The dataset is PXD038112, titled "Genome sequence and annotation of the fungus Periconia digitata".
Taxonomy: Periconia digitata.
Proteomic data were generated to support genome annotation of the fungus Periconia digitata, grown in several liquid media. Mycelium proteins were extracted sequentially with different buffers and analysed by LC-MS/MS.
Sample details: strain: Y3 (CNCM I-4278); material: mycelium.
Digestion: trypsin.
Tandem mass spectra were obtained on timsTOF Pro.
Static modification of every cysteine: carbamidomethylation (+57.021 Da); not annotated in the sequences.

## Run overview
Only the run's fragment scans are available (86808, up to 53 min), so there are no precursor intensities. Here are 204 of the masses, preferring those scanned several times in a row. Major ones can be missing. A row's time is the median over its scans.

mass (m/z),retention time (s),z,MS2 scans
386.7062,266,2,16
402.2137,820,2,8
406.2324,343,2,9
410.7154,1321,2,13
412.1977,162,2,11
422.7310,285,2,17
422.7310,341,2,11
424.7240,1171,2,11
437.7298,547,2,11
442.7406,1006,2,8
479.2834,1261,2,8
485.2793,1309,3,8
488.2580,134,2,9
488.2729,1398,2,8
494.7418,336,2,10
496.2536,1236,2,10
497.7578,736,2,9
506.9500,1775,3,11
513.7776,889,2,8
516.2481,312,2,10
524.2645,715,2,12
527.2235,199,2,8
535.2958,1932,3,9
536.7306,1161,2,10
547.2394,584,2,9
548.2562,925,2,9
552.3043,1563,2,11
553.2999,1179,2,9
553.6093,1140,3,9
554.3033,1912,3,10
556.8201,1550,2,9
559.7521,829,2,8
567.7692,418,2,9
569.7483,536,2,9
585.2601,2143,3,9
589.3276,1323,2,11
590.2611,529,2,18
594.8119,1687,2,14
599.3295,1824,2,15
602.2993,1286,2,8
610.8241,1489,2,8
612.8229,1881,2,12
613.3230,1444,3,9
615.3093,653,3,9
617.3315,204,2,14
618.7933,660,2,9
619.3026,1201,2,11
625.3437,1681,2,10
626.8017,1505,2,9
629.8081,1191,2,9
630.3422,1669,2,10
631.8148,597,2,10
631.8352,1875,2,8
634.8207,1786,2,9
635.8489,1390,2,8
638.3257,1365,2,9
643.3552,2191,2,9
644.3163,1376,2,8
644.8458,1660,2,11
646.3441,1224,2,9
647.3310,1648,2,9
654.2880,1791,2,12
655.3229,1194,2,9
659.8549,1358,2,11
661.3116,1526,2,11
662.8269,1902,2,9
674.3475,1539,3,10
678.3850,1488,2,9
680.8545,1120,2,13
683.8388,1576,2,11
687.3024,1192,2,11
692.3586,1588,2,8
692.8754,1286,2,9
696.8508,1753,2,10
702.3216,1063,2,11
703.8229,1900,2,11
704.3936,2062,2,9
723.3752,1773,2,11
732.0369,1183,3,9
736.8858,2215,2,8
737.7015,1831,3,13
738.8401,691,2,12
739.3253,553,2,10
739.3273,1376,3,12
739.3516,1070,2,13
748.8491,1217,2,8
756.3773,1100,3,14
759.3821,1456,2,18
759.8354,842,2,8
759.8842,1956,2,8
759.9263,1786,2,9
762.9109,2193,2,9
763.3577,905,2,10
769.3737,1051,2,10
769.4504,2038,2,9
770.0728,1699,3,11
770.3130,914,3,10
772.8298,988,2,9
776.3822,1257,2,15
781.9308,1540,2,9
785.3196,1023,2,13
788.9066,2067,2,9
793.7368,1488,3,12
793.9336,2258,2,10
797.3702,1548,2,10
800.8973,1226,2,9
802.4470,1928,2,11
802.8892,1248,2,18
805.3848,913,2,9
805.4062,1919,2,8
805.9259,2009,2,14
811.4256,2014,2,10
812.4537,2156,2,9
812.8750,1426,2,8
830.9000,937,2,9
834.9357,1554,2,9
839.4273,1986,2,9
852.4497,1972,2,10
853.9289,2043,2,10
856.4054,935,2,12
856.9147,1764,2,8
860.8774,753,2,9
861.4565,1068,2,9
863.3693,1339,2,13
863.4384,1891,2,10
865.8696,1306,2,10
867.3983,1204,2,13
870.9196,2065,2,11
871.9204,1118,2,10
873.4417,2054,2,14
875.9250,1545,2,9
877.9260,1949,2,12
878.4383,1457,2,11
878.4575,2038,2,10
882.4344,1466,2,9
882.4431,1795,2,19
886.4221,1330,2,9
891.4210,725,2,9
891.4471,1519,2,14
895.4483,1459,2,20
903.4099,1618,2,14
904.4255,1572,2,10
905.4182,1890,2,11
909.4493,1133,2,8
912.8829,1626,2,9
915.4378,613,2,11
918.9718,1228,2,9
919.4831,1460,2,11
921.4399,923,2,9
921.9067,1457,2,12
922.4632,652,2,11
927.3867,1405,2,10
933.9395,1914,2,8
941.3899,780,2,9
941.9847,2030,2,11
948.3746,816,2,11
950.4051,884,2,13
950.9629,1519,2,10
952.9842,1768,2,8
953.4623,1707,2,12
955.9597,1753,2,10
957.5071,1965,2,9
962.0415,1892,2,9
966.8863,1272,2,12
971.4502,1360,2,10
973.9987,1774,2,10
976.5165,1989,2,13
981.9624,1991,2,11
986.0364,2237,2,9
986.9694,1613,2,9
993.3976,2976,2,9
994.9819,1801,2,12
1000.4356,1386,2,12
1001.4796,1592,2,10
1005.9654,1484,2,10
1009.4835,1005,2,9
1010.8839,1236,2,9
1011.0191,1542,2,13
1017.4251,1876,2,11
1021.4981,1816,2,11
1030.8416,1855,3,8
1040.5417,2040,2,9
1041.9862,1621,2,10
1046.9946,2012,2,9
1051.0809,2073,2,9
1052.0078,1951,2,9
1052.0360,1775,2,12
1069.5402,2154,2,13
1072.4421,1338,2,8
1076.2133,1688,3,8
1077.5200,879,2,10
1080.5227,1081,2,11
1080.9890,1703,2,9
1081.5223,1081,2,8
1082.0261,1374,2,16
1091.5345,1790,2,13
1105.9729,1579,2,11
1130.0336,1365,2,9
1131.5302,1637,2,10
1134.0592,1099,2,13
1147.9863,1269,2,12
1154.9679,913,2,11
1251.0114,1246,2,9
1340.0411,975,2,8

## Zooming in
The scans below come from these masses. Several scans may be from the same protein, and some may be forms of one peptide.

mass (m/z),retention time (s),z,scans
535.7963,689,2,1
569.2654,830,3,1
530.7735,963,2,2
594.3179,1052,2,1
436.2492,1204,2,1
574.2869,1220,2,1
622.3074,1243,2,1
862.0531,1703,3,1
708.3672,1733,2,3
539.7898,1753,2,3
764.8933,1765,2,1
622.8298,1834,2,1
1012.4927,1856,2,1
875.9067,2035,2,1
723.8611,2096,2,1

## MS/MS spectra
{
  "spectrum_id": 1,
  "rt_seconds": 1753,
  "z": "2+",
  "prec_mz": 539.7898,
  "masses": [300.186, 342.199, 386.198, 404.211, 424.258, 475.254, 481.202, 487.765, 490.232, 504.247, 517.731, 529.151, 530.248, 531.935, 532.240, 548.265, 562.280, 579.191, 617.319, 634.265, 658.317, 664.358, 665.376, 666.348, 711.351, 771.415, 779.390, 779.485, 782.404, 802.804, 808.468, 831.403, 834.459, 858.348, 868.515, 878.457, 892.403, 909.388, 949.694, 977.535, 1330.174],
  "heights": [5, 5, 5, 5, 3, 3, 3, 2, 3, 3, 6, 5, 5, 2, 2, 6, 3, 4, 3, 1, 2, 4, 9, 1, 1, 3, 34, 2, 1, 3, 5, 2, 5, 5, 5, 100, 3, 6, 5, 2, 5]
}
Candidate peptides:
1) TVVDFLQEK | confident, 99%
Protein: AB hydrolase-1 domain-containing protein (PDIGIT_LOCUS6355, A0A9W4UEM4)
Fragment annotation:
y7	878.46
y6	779.39
y3-H2O	386.20
y3	404.21
b3	300.19
y5	664.36
b5	562.28
int. VDFL	475.25
y8	977.54

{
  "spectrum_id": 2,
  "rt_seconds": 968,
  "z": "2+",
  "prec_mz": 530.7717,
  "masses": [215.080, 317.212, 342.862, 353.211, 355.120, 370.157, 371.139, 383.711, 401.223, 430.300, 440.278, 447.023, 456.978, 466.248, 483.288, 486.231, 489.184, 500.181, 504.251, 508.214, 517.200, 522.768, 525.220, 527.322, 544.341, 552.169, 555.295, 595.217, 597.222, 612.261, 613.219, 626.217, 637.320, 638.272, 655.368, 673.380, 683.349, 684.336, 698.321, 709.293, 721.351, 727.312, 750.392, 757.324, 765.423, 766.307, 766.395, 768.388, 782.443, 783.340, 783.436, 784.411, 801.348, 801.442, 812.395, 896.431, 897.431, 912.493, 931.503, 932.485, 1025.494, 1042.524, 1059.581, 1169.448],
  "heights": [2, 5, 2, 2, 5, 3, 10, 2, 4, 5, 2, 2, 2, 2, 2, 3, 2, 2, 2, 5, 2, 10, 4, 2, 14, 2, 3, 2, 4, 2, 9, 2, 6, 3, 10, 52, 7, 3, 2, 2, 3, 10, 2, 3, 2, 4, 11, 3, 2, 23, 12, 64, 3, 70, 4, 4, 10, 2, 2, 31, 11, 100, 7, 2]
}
Candidate peptides:
1) QMQENLGLK | confident, 99%
Protein: HOOK N-terminal domain-containing protein (PDIGIT_LOCUS6951, A0A9W4UEJ9)
Fragment annotation:
y7	801.44
y7-NH3	784.41
y6	673.38
y8	932.49
b7-H2O	783.34
y5	544.34
y7-H2O	783.44
y6-H2O	655.37
b3-NH3	371.14
b6-NH3	727.31
y3	317.21
y4	430.30
b8-H2O	896.43
y7^2	401.22
b3-H2O	370.16
b7	801.35
b4-NH3	500.18
y5-NH3	527.32
b4	517.20

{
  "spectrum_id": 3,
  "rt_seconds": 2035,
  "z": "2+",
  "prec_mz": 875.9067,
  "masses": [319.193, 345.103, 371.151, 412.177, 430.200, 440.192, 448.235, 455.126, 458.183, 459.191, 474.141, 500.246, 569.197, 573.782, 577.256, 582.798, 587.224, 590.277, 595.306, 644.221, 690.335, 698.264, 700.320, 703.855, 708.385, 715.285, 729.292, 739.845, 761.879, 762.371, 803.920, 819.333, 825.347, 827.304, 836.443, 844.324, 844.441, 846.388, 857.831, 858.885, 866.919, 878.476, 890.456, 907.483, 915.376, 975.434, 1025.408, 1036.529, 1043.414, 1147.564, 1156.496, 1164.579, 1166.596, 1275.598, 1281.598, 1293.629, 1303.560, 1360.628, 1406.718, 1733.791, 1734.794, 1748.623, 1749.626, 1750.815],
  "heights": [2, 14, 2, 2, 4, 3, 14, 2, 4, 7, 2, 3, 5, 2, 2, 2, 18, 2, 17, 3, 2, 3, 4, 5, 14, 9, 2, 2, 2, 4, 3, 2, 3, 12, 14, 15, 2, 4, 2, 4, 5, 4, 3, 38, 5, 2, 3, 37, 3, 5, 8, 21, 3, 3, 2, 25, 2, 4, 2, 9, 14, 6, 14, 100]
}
Candidate peptides:
1) DNDLEQEAQLFEATK | confident, 99%
Protein: HOOK N-terminal domain-containing protein (PDIGIT_LOCUS6951, A0A9W4UEJ9)
Fragment annotation:
y8	907.48
y9	1036.53
y11	1293.63
y10	1164.58
b5	587.22
y5	595.31
b7	844.32
b3	345.10
y6	708.39
y7	836.44
y4	448.24
b7-NH3	827.30
b6	715.29
b10	1156.50
b8	915.38
y10-NH3	1147.56
y12^2	703.86
b4	458.18
b6-NH3	698.26
b9	1043.41
y11-H2O	1275.60
y8-NH3	890.46
b9-H2O	1025.41
y12	1406.72
y3	319.19
y10^2	582.80
b11	1303.56
y10-H2O^2	573.78

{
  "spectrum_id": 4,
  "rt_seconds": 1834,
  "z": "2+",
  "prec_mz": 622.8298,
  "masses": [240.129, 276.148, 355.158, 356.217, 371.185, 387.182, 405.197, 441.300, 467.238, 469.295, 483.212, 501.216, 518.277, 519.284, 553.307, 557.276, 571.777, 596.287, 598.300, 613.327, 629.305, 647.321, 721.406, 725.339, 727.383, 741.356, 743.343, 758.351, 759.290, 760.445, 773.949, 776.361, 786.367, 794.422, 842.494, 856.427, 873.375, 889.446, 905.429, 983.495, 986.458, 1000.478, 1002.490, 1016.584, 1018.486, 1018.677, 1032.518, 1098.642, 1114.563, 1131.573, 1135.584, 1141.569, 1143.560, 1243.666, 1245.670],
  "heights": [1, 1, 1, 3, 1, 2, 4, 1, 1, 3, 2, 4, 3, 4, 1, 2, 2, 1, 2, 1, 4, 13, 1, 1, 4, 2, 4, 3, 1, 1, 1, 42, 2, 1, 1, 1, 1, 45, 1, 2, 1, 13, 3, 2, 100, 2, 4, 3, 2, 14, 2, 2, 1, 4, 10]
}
Candidate peptides:
1) LLELEEIEEK | confident, 99%
Protein: HOOK N-terminal domain-containing protein (PDIGIT_LOCUS6951, A0A9W4UEJ9)
Fragment annotation:
y8	1018.49
y7	889.45
y6	776.36
y9	1131.57
y5	647.32
y8-H2O	1000.48
b6	727.38
y5-H2O	629.31
int. ELEE	501.22
y3	405.20
y6-H2O	758.35
b4	469.30
y4	518.28
b3	356.22
y3-H2O	387.18
y9-H2O^2	557.28

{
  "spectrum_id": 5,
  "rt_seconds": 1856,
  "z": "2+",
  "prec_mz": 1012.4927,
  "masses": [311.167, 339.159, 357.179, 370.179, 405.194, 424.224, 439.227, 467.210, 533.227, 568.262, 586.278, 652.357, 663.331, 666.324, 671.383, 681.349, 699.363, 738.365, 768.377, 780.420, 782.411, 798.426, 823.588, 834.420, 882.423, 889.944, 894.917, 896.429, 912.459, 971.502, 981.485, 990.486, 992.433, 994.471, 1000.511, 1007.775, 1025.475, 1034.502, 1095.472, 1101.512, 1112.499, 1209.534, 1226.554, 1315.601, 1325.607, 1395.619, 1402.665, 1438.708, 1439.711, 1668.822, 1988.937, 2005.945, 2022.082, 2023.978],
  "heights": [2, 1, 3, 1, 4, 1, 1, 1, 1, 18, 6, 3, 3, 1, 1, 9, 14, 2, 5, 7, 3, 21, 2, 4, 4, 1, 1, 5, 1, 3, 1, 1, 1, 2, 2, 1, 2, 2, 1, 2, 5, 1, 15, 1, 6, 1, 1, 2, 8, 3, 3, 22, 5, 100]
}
Candidate peptides:
1) ENIQTLVNSEQSIYEEK | confident, 99%
Protein: HOOK N-terminal domain-containing protein (PDIGIT_LOCUS6951, A0A9W4UEJ9)
Fragment annotation:
precursor	2023.98
b7	798.43
y4	568.26
y10	1226.55
b6	699.36
y5	681.35
b13-NH3	1439.71
b7-H2O	780.42
b5	586.28
y11	1325.61
y7	896.43
y6	768.38
y9	1112.50
y14^2	834.42
y15-NH3^2	882.42
y3	405.19
b3	357.18
y5-H2O	663.33
y8	1025.48
y12	1438.71
y9-NH3	1095.47
b9-H2O	981.49
y10-NH3	1209.53

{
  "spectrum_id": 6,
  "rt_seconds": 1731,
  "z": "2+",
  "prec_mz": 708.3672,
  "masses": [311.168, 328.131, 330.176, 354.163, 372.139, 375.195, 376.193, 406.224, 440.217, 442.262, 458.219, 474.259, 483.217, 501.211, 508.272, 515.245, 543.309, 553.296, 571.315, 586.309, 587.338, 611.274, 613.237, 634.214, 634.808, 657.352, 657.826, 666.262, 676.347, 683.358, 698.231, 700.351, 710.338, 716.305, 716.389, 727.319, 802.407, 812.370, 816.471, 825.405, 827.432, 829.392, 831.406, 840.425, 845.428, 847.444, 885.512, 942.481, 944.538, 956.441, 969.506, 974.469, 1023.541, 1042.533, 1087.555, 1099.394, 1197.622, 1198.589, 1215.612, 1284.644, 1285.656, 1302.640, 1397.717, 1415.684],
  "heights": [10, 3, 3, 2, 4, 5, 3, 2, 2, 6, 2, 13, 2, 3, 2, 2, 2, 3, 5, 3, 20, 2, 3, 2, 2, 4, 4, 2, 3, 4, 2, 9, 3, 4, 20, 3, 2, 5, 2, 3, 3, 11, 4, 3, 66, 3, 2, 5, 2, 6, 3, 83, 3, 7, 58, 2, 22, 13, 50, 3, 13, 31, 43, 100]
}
Candidate peptides:
1) ISQLEEELVEAR | confident, 99%
Protein: HOOK N-terminal domain-containing protein (PDIGIT_LOCUS6951, A0A9W4UEJ9)
Fragment annotation:
y8	974.47
y7	845.43
y9	1087.56
y10	1215.61
y11	1302.64
y6	716.39
y5	587.34
y4	474.26
y10-NH3	1198.59
b7	829.39
b3-H2O	311.17
b6	700.35
b4	442.26
y3	375.20
b8	942.48
b7-NH3	812.37
y7-H2O	827.43
y11-H2O	1284.64
b5-H2O	553.30
b9-H2O	1023.54
int. SQLE	458.22

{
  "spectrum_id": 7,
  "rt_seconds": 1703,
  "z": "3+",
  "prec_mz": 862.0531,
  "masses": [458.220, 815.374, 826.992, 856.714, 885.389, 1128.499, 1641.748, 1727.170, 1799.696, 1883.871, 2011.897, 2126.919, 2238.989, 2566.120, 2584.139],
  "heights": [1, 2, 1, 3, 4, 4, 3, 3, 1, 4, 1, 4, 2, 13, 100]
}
Candidate peptides:
1) GGTLEDELEQNDSTDHLDVPNSAK | possible, 60%
2) something unlisted | possible, 40%
Protein: HOOK N-terminal domain-containing protein (PDIGIT_LOCUS6951, A0A9W4UEJ9), if the peptide is right
Fragment annotation:
precursor	2584.14
y16^2	885.39
y19	2126.92
y20^2	1128.50
b8	815.37
b5	458.22
y18	2011.90

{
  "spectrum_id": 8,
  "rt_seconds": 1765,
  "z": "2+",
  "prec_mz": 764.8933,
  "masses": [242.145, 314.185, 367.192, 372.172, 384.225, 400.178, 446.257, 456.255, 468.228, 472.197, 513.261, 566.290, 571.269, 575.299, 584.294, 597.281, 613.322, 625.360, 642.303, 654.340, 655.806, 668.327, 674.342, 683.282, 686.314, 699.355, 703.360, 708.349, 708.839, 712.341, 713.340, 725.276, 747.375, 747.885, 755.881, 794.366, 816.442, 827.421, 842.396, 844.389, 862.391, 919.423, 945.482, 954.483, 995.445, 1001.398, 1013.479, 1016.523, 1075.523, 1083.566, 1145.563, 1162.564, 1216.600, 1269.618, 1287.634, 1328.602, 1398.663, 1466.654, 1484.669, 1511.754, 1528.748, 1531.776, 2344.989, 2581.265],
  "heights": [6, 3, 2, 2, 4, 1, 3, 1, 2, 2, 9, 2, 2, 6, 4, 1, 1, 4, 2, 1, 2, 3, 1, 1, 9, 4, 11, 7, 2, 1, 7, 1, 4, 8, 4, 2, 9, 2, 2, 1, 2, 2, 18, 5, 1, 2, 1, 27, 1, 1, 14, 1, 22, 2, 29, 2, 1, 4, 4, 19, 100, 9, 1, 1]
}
Candidate peptides:
1) LQAAEAELQELEGK | confident, 99%
Protein: HOOK N-terminal domain-containing protein (PDIGIT_LOCUS6951, A0A9W4UEJ9)
Fragment annotation:
y12	1287.63
y9	1016.52
y11	1216.60
y8	945.48
y10	1145.56
y6	703.36
b5	513.26
y7	816.44
b7	713.34
y13^2	708.35
y5	575.30
b2	242.15
b9	954.48
b4	384.23
b6	584.29
precursor-H2O^2	755.88
y4	446.26
b4-NH3	367.19
b6-H2O	566.29
y12-H2O	1269.62
int. ELE	372.17
int. QAAE	400.18
y13-NH3	1398.66

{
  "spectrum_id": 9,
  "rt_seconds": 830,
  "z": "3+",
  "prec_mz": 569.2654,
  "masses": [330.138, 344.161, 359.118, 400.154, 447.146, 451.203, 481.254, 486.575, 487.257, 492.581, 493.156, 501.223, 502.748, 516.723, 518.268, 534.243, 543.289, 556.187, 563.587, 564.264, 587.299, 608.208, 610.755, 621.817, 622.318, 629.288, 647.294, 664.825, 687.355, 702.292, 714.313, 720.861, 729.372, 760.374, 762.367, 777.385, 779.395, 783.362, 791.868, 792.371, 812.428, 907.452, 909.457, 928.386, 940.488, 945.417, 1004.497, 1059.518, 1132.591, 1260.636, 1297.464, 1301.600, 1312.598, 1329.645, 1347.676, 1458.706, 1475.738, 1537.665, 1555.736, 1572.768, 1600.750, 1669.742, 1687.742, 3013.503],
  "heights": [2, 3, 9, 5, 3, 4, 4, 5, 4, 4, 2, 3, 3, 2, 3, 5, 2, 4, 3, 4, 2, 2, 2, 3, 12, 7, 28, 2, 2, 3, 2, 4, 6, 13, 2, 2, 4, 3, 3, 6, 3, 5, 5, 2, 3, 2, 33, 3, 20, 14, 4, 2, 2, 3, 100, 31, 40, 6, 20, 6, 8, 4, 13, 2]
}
Candidate peptides:
1) DDQSQKPFLEQNEK | confident, 99%
Protein: HOOK N-terminal domain-containing protein (PDIGIT_LOCUS6951, A0A9W4UEJ9)
Fragment annotation:
y11	1347.68
y12	1475.74
y8	1004.50
y12-NH3	1458.71
y5	647.29
y9	1132.59
y10	1260.64
y6	760.37
y10-NH3^2	622.32
b3	359.12
y5-H2O	629.29
y13-H2O	1572.77
y12-H2O^2	729.37
y7	907.45
b5-H2O	556.19
y12^3	492.58
y8^2	502.75
y4-NH3	501.22
precursor-NH3^3	563.59
b9	1059.52
b6	702.29
y11-H2O	1329.65
y10-H2O^2	621.82

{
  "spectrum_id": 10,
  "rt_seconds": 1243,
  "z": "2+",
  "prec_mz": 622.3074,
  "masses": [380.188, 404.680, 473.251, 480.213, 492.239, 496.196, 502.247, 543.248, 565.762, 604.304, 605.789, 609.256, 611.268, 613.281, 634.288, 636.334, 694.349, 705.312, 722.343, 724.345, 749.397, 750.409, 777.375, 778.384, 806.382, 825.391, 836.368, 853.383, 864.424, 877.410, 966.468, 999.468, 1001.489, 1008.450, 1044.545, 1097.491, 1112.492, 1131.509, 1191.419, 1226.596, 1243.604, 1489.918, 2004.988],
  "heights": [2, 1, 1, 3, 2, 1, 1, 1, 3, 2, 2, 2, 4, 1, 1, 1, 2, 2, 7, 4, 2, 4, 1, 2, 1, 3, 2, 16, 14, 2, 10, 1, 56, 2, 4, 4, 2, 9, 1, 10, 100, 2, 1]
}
Candidate peptides:
1) LEHDNLMLMK | confident, 99%
Protein: HOOK N-terminal domain-containing protein (PDIGIT_LOCUS6951, A0A9W4UEJ9)
Fragment annotation:
precursor	1243.60
y8	1001.49
b7	853.38
y7	864.42
b8	966.47
b6	722.34
b9	1097.49
y9^2	565.76
int. HDNL	480.21
a6	694.35
b6-NH3	705.31
b3	380.19
y9-H2O	1112.49
b5	609.26
b7-NH3	836.37
y6	749.40
y8-H2O^2	492.24

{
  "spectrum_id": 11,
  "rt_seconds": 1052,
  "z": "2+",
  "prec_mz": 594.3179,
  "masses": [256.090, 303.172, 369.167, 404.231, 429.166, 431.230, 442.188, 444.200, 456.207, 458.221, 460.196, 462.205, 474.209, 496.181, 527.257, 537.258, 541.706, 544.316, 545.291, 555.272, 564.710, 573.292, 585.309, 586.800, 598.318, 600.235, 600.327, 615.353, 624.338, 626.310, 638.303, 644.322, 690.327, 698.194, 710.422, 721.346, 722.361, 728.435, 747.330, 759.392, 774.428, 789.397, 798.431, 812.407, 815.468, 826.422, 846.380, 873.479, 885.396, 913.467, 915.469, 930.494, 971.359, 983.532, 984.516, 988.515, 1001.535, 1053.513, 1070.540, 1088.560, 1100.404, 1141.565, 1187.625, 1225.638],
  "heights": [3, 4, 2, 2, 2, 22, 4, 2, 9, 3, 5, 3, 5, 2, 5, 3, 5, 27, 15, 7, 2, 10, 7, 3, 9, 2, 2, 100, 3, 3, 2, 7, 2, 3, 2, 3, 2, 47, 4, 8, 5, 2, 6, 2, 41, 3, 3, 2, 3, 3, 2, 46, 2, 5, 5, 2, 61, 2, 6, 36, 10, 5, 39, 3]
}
Candidate peptides:
1) VSADSIALQQR | confident, 99%
Protein: HOOK N-terminal domain-containing protein (PDIGIT_LOCUS6951, A0A9W4UEJ9)
Fragment annotation:
y5	615.35
y9	1001.54
y6	728.44
y8	930.49
y7	815.47
precursor	1187.63
y10	1088.56
y4	544.32
y3	431.23
a6	545.29
b6	573.29
y5-NH3	598.32
b7	644.32
precursor-H2O^2	585.31
b6-H2O	555.27
y10-H2O	1070.54
y7-NH3	798.43
b5	460.20
y9-NH3	984.52
y9-H2O	983.53
y2	303.17
b5-H2O	442.19
b7-H2O	626.31
y8-NH3	913.47

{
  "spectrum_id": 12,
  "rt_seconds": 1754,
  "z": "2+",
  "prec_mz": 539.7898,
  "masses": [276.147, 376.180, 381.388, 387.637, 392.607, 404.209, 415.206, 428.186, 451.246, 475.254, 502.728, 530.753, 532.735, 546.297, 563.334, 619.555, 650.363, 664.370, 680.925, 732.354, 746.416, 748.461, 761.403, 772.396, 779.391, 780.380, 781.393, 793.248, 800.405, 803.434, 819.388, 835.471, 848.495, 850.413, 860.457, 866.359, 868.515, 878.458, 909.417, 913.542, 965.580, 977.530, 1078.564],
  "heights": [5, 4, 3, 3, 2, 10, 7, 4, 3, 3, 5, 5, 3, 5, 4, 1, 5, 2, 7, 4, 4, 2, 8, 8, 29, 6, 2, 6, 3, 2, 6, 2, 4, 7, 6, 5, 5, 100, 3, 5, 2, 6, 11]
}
The same precursor as scan 1 and at about the same time. Recurring here: that scan's y3, y5, y6, y7 and y8.
Candidate peptides:
1) TVVDFLQEK | confident, 99%
Protein: AB hydrolase-1 domain-containing protein (PDIGIT_LOCUS6355, A0A9W4UEM4)
Fragment annotation:
y7	878.46
y6	779.39
y3	404.21
y8	977.53
y7-H2O	860.46
int. VDFL	475.25
y5	664.37
b7	803.43

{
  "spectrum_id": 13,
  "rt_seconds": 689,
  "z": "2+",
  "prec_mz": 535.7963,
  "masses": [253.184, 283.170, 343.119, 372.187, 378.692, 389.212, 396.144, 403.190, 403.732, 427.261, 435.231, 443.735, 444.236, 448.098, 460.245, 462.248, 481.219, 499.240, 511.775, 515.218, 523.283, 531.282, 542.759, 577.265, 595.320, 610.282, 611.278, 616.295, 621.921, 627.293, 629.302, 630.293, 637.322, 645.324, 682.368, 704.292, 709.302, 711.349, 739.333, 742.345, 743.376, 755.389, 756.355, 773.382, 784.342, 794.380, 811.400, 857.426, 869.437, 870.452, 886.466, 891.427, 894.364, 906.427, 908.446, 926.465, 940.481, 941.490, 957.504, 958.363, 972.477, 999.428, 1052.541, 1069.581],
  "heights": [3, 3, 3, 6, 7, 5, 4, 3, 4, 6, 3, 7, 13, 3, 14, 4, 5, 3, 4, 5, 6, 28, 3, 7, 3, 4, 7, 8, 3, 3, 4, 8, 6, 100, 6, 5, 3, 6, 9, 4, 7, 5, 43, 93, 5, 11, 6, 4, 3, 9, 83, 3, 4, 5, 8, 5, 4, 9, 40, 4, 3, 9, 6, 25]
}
Candidate peptides:
1) LALQNAANQK | confident, 99%
Protein: HOOK N-terminal domain-containing protein (PDIGIT_LOCUS6951, A0A9W4UEJ9)
Fragment annotation:
y6	645.32
y7	773.38
y8	886.47
y7-NH3	756.36
y9	957.50
y5	531.28
y4	460.25
y8^2	443.74
y3-NH3	372.19
b5-NH3	523.28
y3	389.21
y9-NH3	940.48
y8-NH3	869.44

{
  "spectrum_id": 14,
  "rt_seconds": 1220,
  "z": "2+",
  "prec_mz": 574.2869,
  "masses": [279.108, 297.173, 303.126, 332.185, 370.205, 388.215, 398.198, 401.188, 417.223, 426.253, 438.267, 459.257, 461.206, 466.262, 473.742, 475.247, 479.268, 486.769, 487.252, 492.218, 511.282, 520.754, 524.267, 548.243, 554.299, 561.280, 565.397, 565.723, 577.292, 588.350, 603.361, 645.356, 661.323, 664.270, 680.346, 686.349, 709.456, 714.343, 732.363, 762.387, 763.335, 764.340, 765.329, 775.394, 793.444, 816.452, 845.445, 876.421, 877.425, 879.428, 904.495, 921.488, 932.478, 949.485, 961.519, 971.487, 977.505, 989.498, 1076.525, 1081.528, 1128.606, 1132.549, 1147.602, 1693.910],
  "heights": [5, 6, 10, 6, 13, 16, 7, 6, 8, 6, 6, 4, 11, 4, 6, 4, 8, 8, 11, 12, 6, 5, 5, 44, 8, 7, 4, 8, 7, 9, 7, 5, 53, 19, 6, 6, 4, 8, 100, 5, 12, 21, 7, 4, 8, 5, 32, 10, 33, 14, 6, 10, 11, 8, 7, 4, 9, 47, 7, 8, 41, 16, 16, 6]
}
Candidate peptides: unidentified

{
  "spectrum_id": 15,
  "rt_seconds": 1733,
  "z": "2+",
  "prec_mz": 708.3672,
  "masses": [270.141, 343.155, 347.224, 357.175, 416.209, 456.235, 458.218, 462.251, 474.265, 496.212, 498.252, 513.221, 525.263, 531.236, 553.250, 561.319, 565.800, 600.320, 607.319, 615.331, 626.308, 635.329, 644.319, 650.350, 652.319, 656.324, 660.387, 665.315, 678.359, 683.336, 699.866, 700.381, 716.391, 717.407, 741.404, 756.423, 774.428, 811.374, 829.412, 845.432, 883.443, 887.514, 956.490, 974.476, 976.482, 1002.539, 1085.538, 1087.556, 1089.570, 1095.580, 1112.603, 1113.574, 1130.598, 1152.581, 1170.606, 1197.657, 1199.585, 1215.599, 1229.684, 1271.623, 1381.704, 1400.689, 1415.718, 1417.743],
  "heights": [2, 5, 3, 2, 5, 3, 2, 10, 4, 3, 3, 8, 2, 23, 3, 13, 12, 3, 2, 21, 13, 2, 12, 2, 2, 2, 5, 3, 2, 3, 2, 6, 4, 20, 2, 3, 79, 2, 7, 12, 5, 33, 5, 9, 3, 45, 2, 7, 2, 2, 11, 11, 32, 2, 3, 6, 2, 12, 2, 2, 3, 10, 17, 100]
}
Same precursor as scan 6 and at about the same time. Shared peaks include scan 6's y4, y6, y7, y8 and y9.
Candidate peptides:
1) ISQLEEELVEAR | probable, 90%
Protein: HOOK N-terminal domain-containing protein (PDIGIT_LOCUS6951, A0A9W4UEJ9)
Fragment annotation:
y7	845.43
y8	974.48
y9	1087.56
y6	716.39
y4	474.27
b10-H2O	1152.58
b7-H2O	811.37

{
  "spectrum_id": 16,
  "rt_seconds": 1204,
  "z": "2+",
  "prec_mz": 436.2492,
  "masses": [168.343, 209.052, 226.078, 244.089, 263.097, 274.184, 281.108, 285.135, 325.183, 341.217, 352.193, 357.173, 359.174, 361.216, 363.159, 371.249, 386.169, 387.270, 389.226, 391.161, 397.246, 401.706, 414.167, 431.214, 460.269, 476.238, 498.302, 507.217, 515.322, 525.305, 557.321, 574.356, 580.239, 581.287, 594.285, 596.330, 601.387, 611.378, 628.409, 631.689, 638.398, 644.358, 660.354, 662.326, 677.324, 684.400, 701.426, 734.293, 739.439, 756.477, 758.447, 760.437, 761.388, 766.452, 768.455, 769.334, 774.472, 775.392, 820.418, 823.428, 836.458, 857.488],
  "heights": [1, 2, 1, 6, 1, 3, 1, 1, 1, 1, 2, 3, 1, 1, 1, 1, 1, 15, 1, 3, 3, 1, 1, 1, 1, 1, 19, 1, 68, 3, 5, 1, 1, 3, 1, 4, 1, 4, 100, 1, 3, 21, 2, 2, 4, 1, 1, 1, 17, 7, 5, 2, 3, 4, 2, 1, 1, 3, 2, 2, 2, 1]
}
Candidate peptides:
1) DQLQLVR | confident, 99%
Protein: HOOK N-terminal domain-containing protein (PDIGIT_LOCUS6951, A0A9W4UEJ9)
Fragment annotation:
y5	628.41
y4	515.32
y4-NH3	498.30
y6-NH3	739.44
y3	387.27
y6	756.48
b2	244.09
y5-NH3	611.38
y2	274.18
b3	357.17
b5-NH3	581.29
int. QLV	341.22
b2-H2O	226.08

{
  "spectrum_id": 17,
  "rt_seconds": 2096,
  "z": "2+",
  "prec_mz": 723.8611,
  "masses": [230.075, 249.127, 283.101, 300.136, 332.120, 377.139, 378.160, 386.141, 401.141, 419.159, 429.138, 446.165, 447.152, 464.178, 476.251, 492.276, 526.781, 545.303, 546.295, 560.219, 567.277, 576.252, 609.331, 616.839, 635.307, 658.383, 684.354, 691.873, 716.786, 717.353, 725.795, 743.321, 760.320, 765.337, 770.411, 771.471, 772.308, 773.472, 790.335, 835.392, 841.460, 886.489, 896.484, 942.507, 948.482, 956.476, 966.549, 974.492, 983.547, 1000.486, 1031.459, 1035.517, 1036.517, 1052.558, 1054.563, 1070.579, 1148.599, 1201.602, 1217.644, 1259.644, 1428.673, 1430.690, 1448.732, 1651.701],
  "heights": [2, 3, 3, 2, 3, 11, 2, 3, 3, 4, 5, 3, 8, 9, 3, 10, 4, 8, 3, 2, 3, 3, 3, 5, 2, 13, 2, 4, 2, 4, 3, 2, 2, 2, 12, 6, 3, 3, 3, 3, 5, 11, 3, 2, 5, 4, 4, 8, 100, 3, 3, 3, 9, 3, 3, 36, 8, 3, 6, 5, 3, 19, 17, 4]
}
Candidate peptides:
1) DNFSPDLLELQR | confident, 99%
Protein: HOOK N-terminal domain-containing protein (PDIGIT_LOCUS6951, A0A9W4UEJ9)
Fragment annotation:
y8	983.55
y9	1070.58
y5	658.38
y7	886.49
b3	377.14
y8^2	492.28
b4	464.18
y4	545.30
b4-NH3	447.15
y6	771.47
y10	1217.64
y9-H2O^2	526.78
b9	1031.46
b7-NH3	772.31
y10^2	609.33
b4-H2O	446.17
y9-H2O	1052.56
b2	230.08

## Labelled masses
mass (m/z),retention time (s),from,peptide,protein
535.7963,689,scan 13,LALQNAANQK,HOOK N-terminal domain-containing protein (A0A9W4UEJ9)
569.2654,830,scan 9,DDQSQKPFLEQNEK,HOOK N-terminal domain-containing protein (A0A9W4UEJ9)
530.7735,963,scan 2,QMQENLGLK,HOOK N-terminal domain-containing protein (A0A9W4UEJ9)
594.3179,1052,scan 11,VSADSIALQQR,HOOK N-terminal domain-containing protein (A0A9W4UEJ9)
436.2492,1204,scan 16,DQLQLVR,HOOK N-terminal domain-containing protein (A0A9W4UEJ9)
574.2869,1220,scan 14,not assigned,-
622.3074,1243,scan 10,LEHDNLMLMK,HOOK N-terminal domain-containing protein (A0A9W4UEJ9)
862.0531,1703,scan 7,GGTLEDELEQNDSTDHLDVPNSAK (uncertain),"HOOK N-terminal domain-containing protein (A0A9W4UEJ9), if the peptide is right"
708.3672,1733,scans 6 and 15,ISQLEEELVEAR,HOOK N-terminal domain-containing protein (A0A9W4UEJ9)
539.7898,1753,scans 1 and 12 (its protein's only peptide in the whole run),TVVDFLQEK,AB hydrolase-1 domain-containing protein (A0A9W4UEM4) (rests on one peptide)
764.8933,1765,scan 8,LQAAEAELQELEGK,HOOK N-terminal domain-containing protein (A0A9W4UEJ9)
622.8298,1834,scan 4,LLELEEIEEK,HOOK N-terminal domain-containing protein (A0A9W4UEJ9)
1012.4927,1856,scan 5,ENIQTLVNSEQSIYEEK,HOOK N-terminal domain-containing protein (A0A9W4UEJ9)
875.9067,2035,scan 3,DNDLEQEAQLFEATK,HOOK N-terminal domain-containing protein (A0A9W4UEJ9)
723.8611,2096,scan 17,DNFSPDLLELQR,HOOK N-terminal domain-containing protein (A0A9W4UEJ9)

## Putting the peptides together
- Scans 2, 3, 4, 5, 6, 8, 9, 10, 11, 13, 15, 16 and 17: 12 peptides of HOOK N-terminal domain-containing protein (PDIGIT_LOCUS6951, A0A9W4UEJ9). These scans cover residues 203-217, 240-251, 317-323, 367-376, 386-402, 408-417, 481-491, 509-517, 525-552, 590-599 and 622-633 of its 952 residues. Scan 7 may belong here too.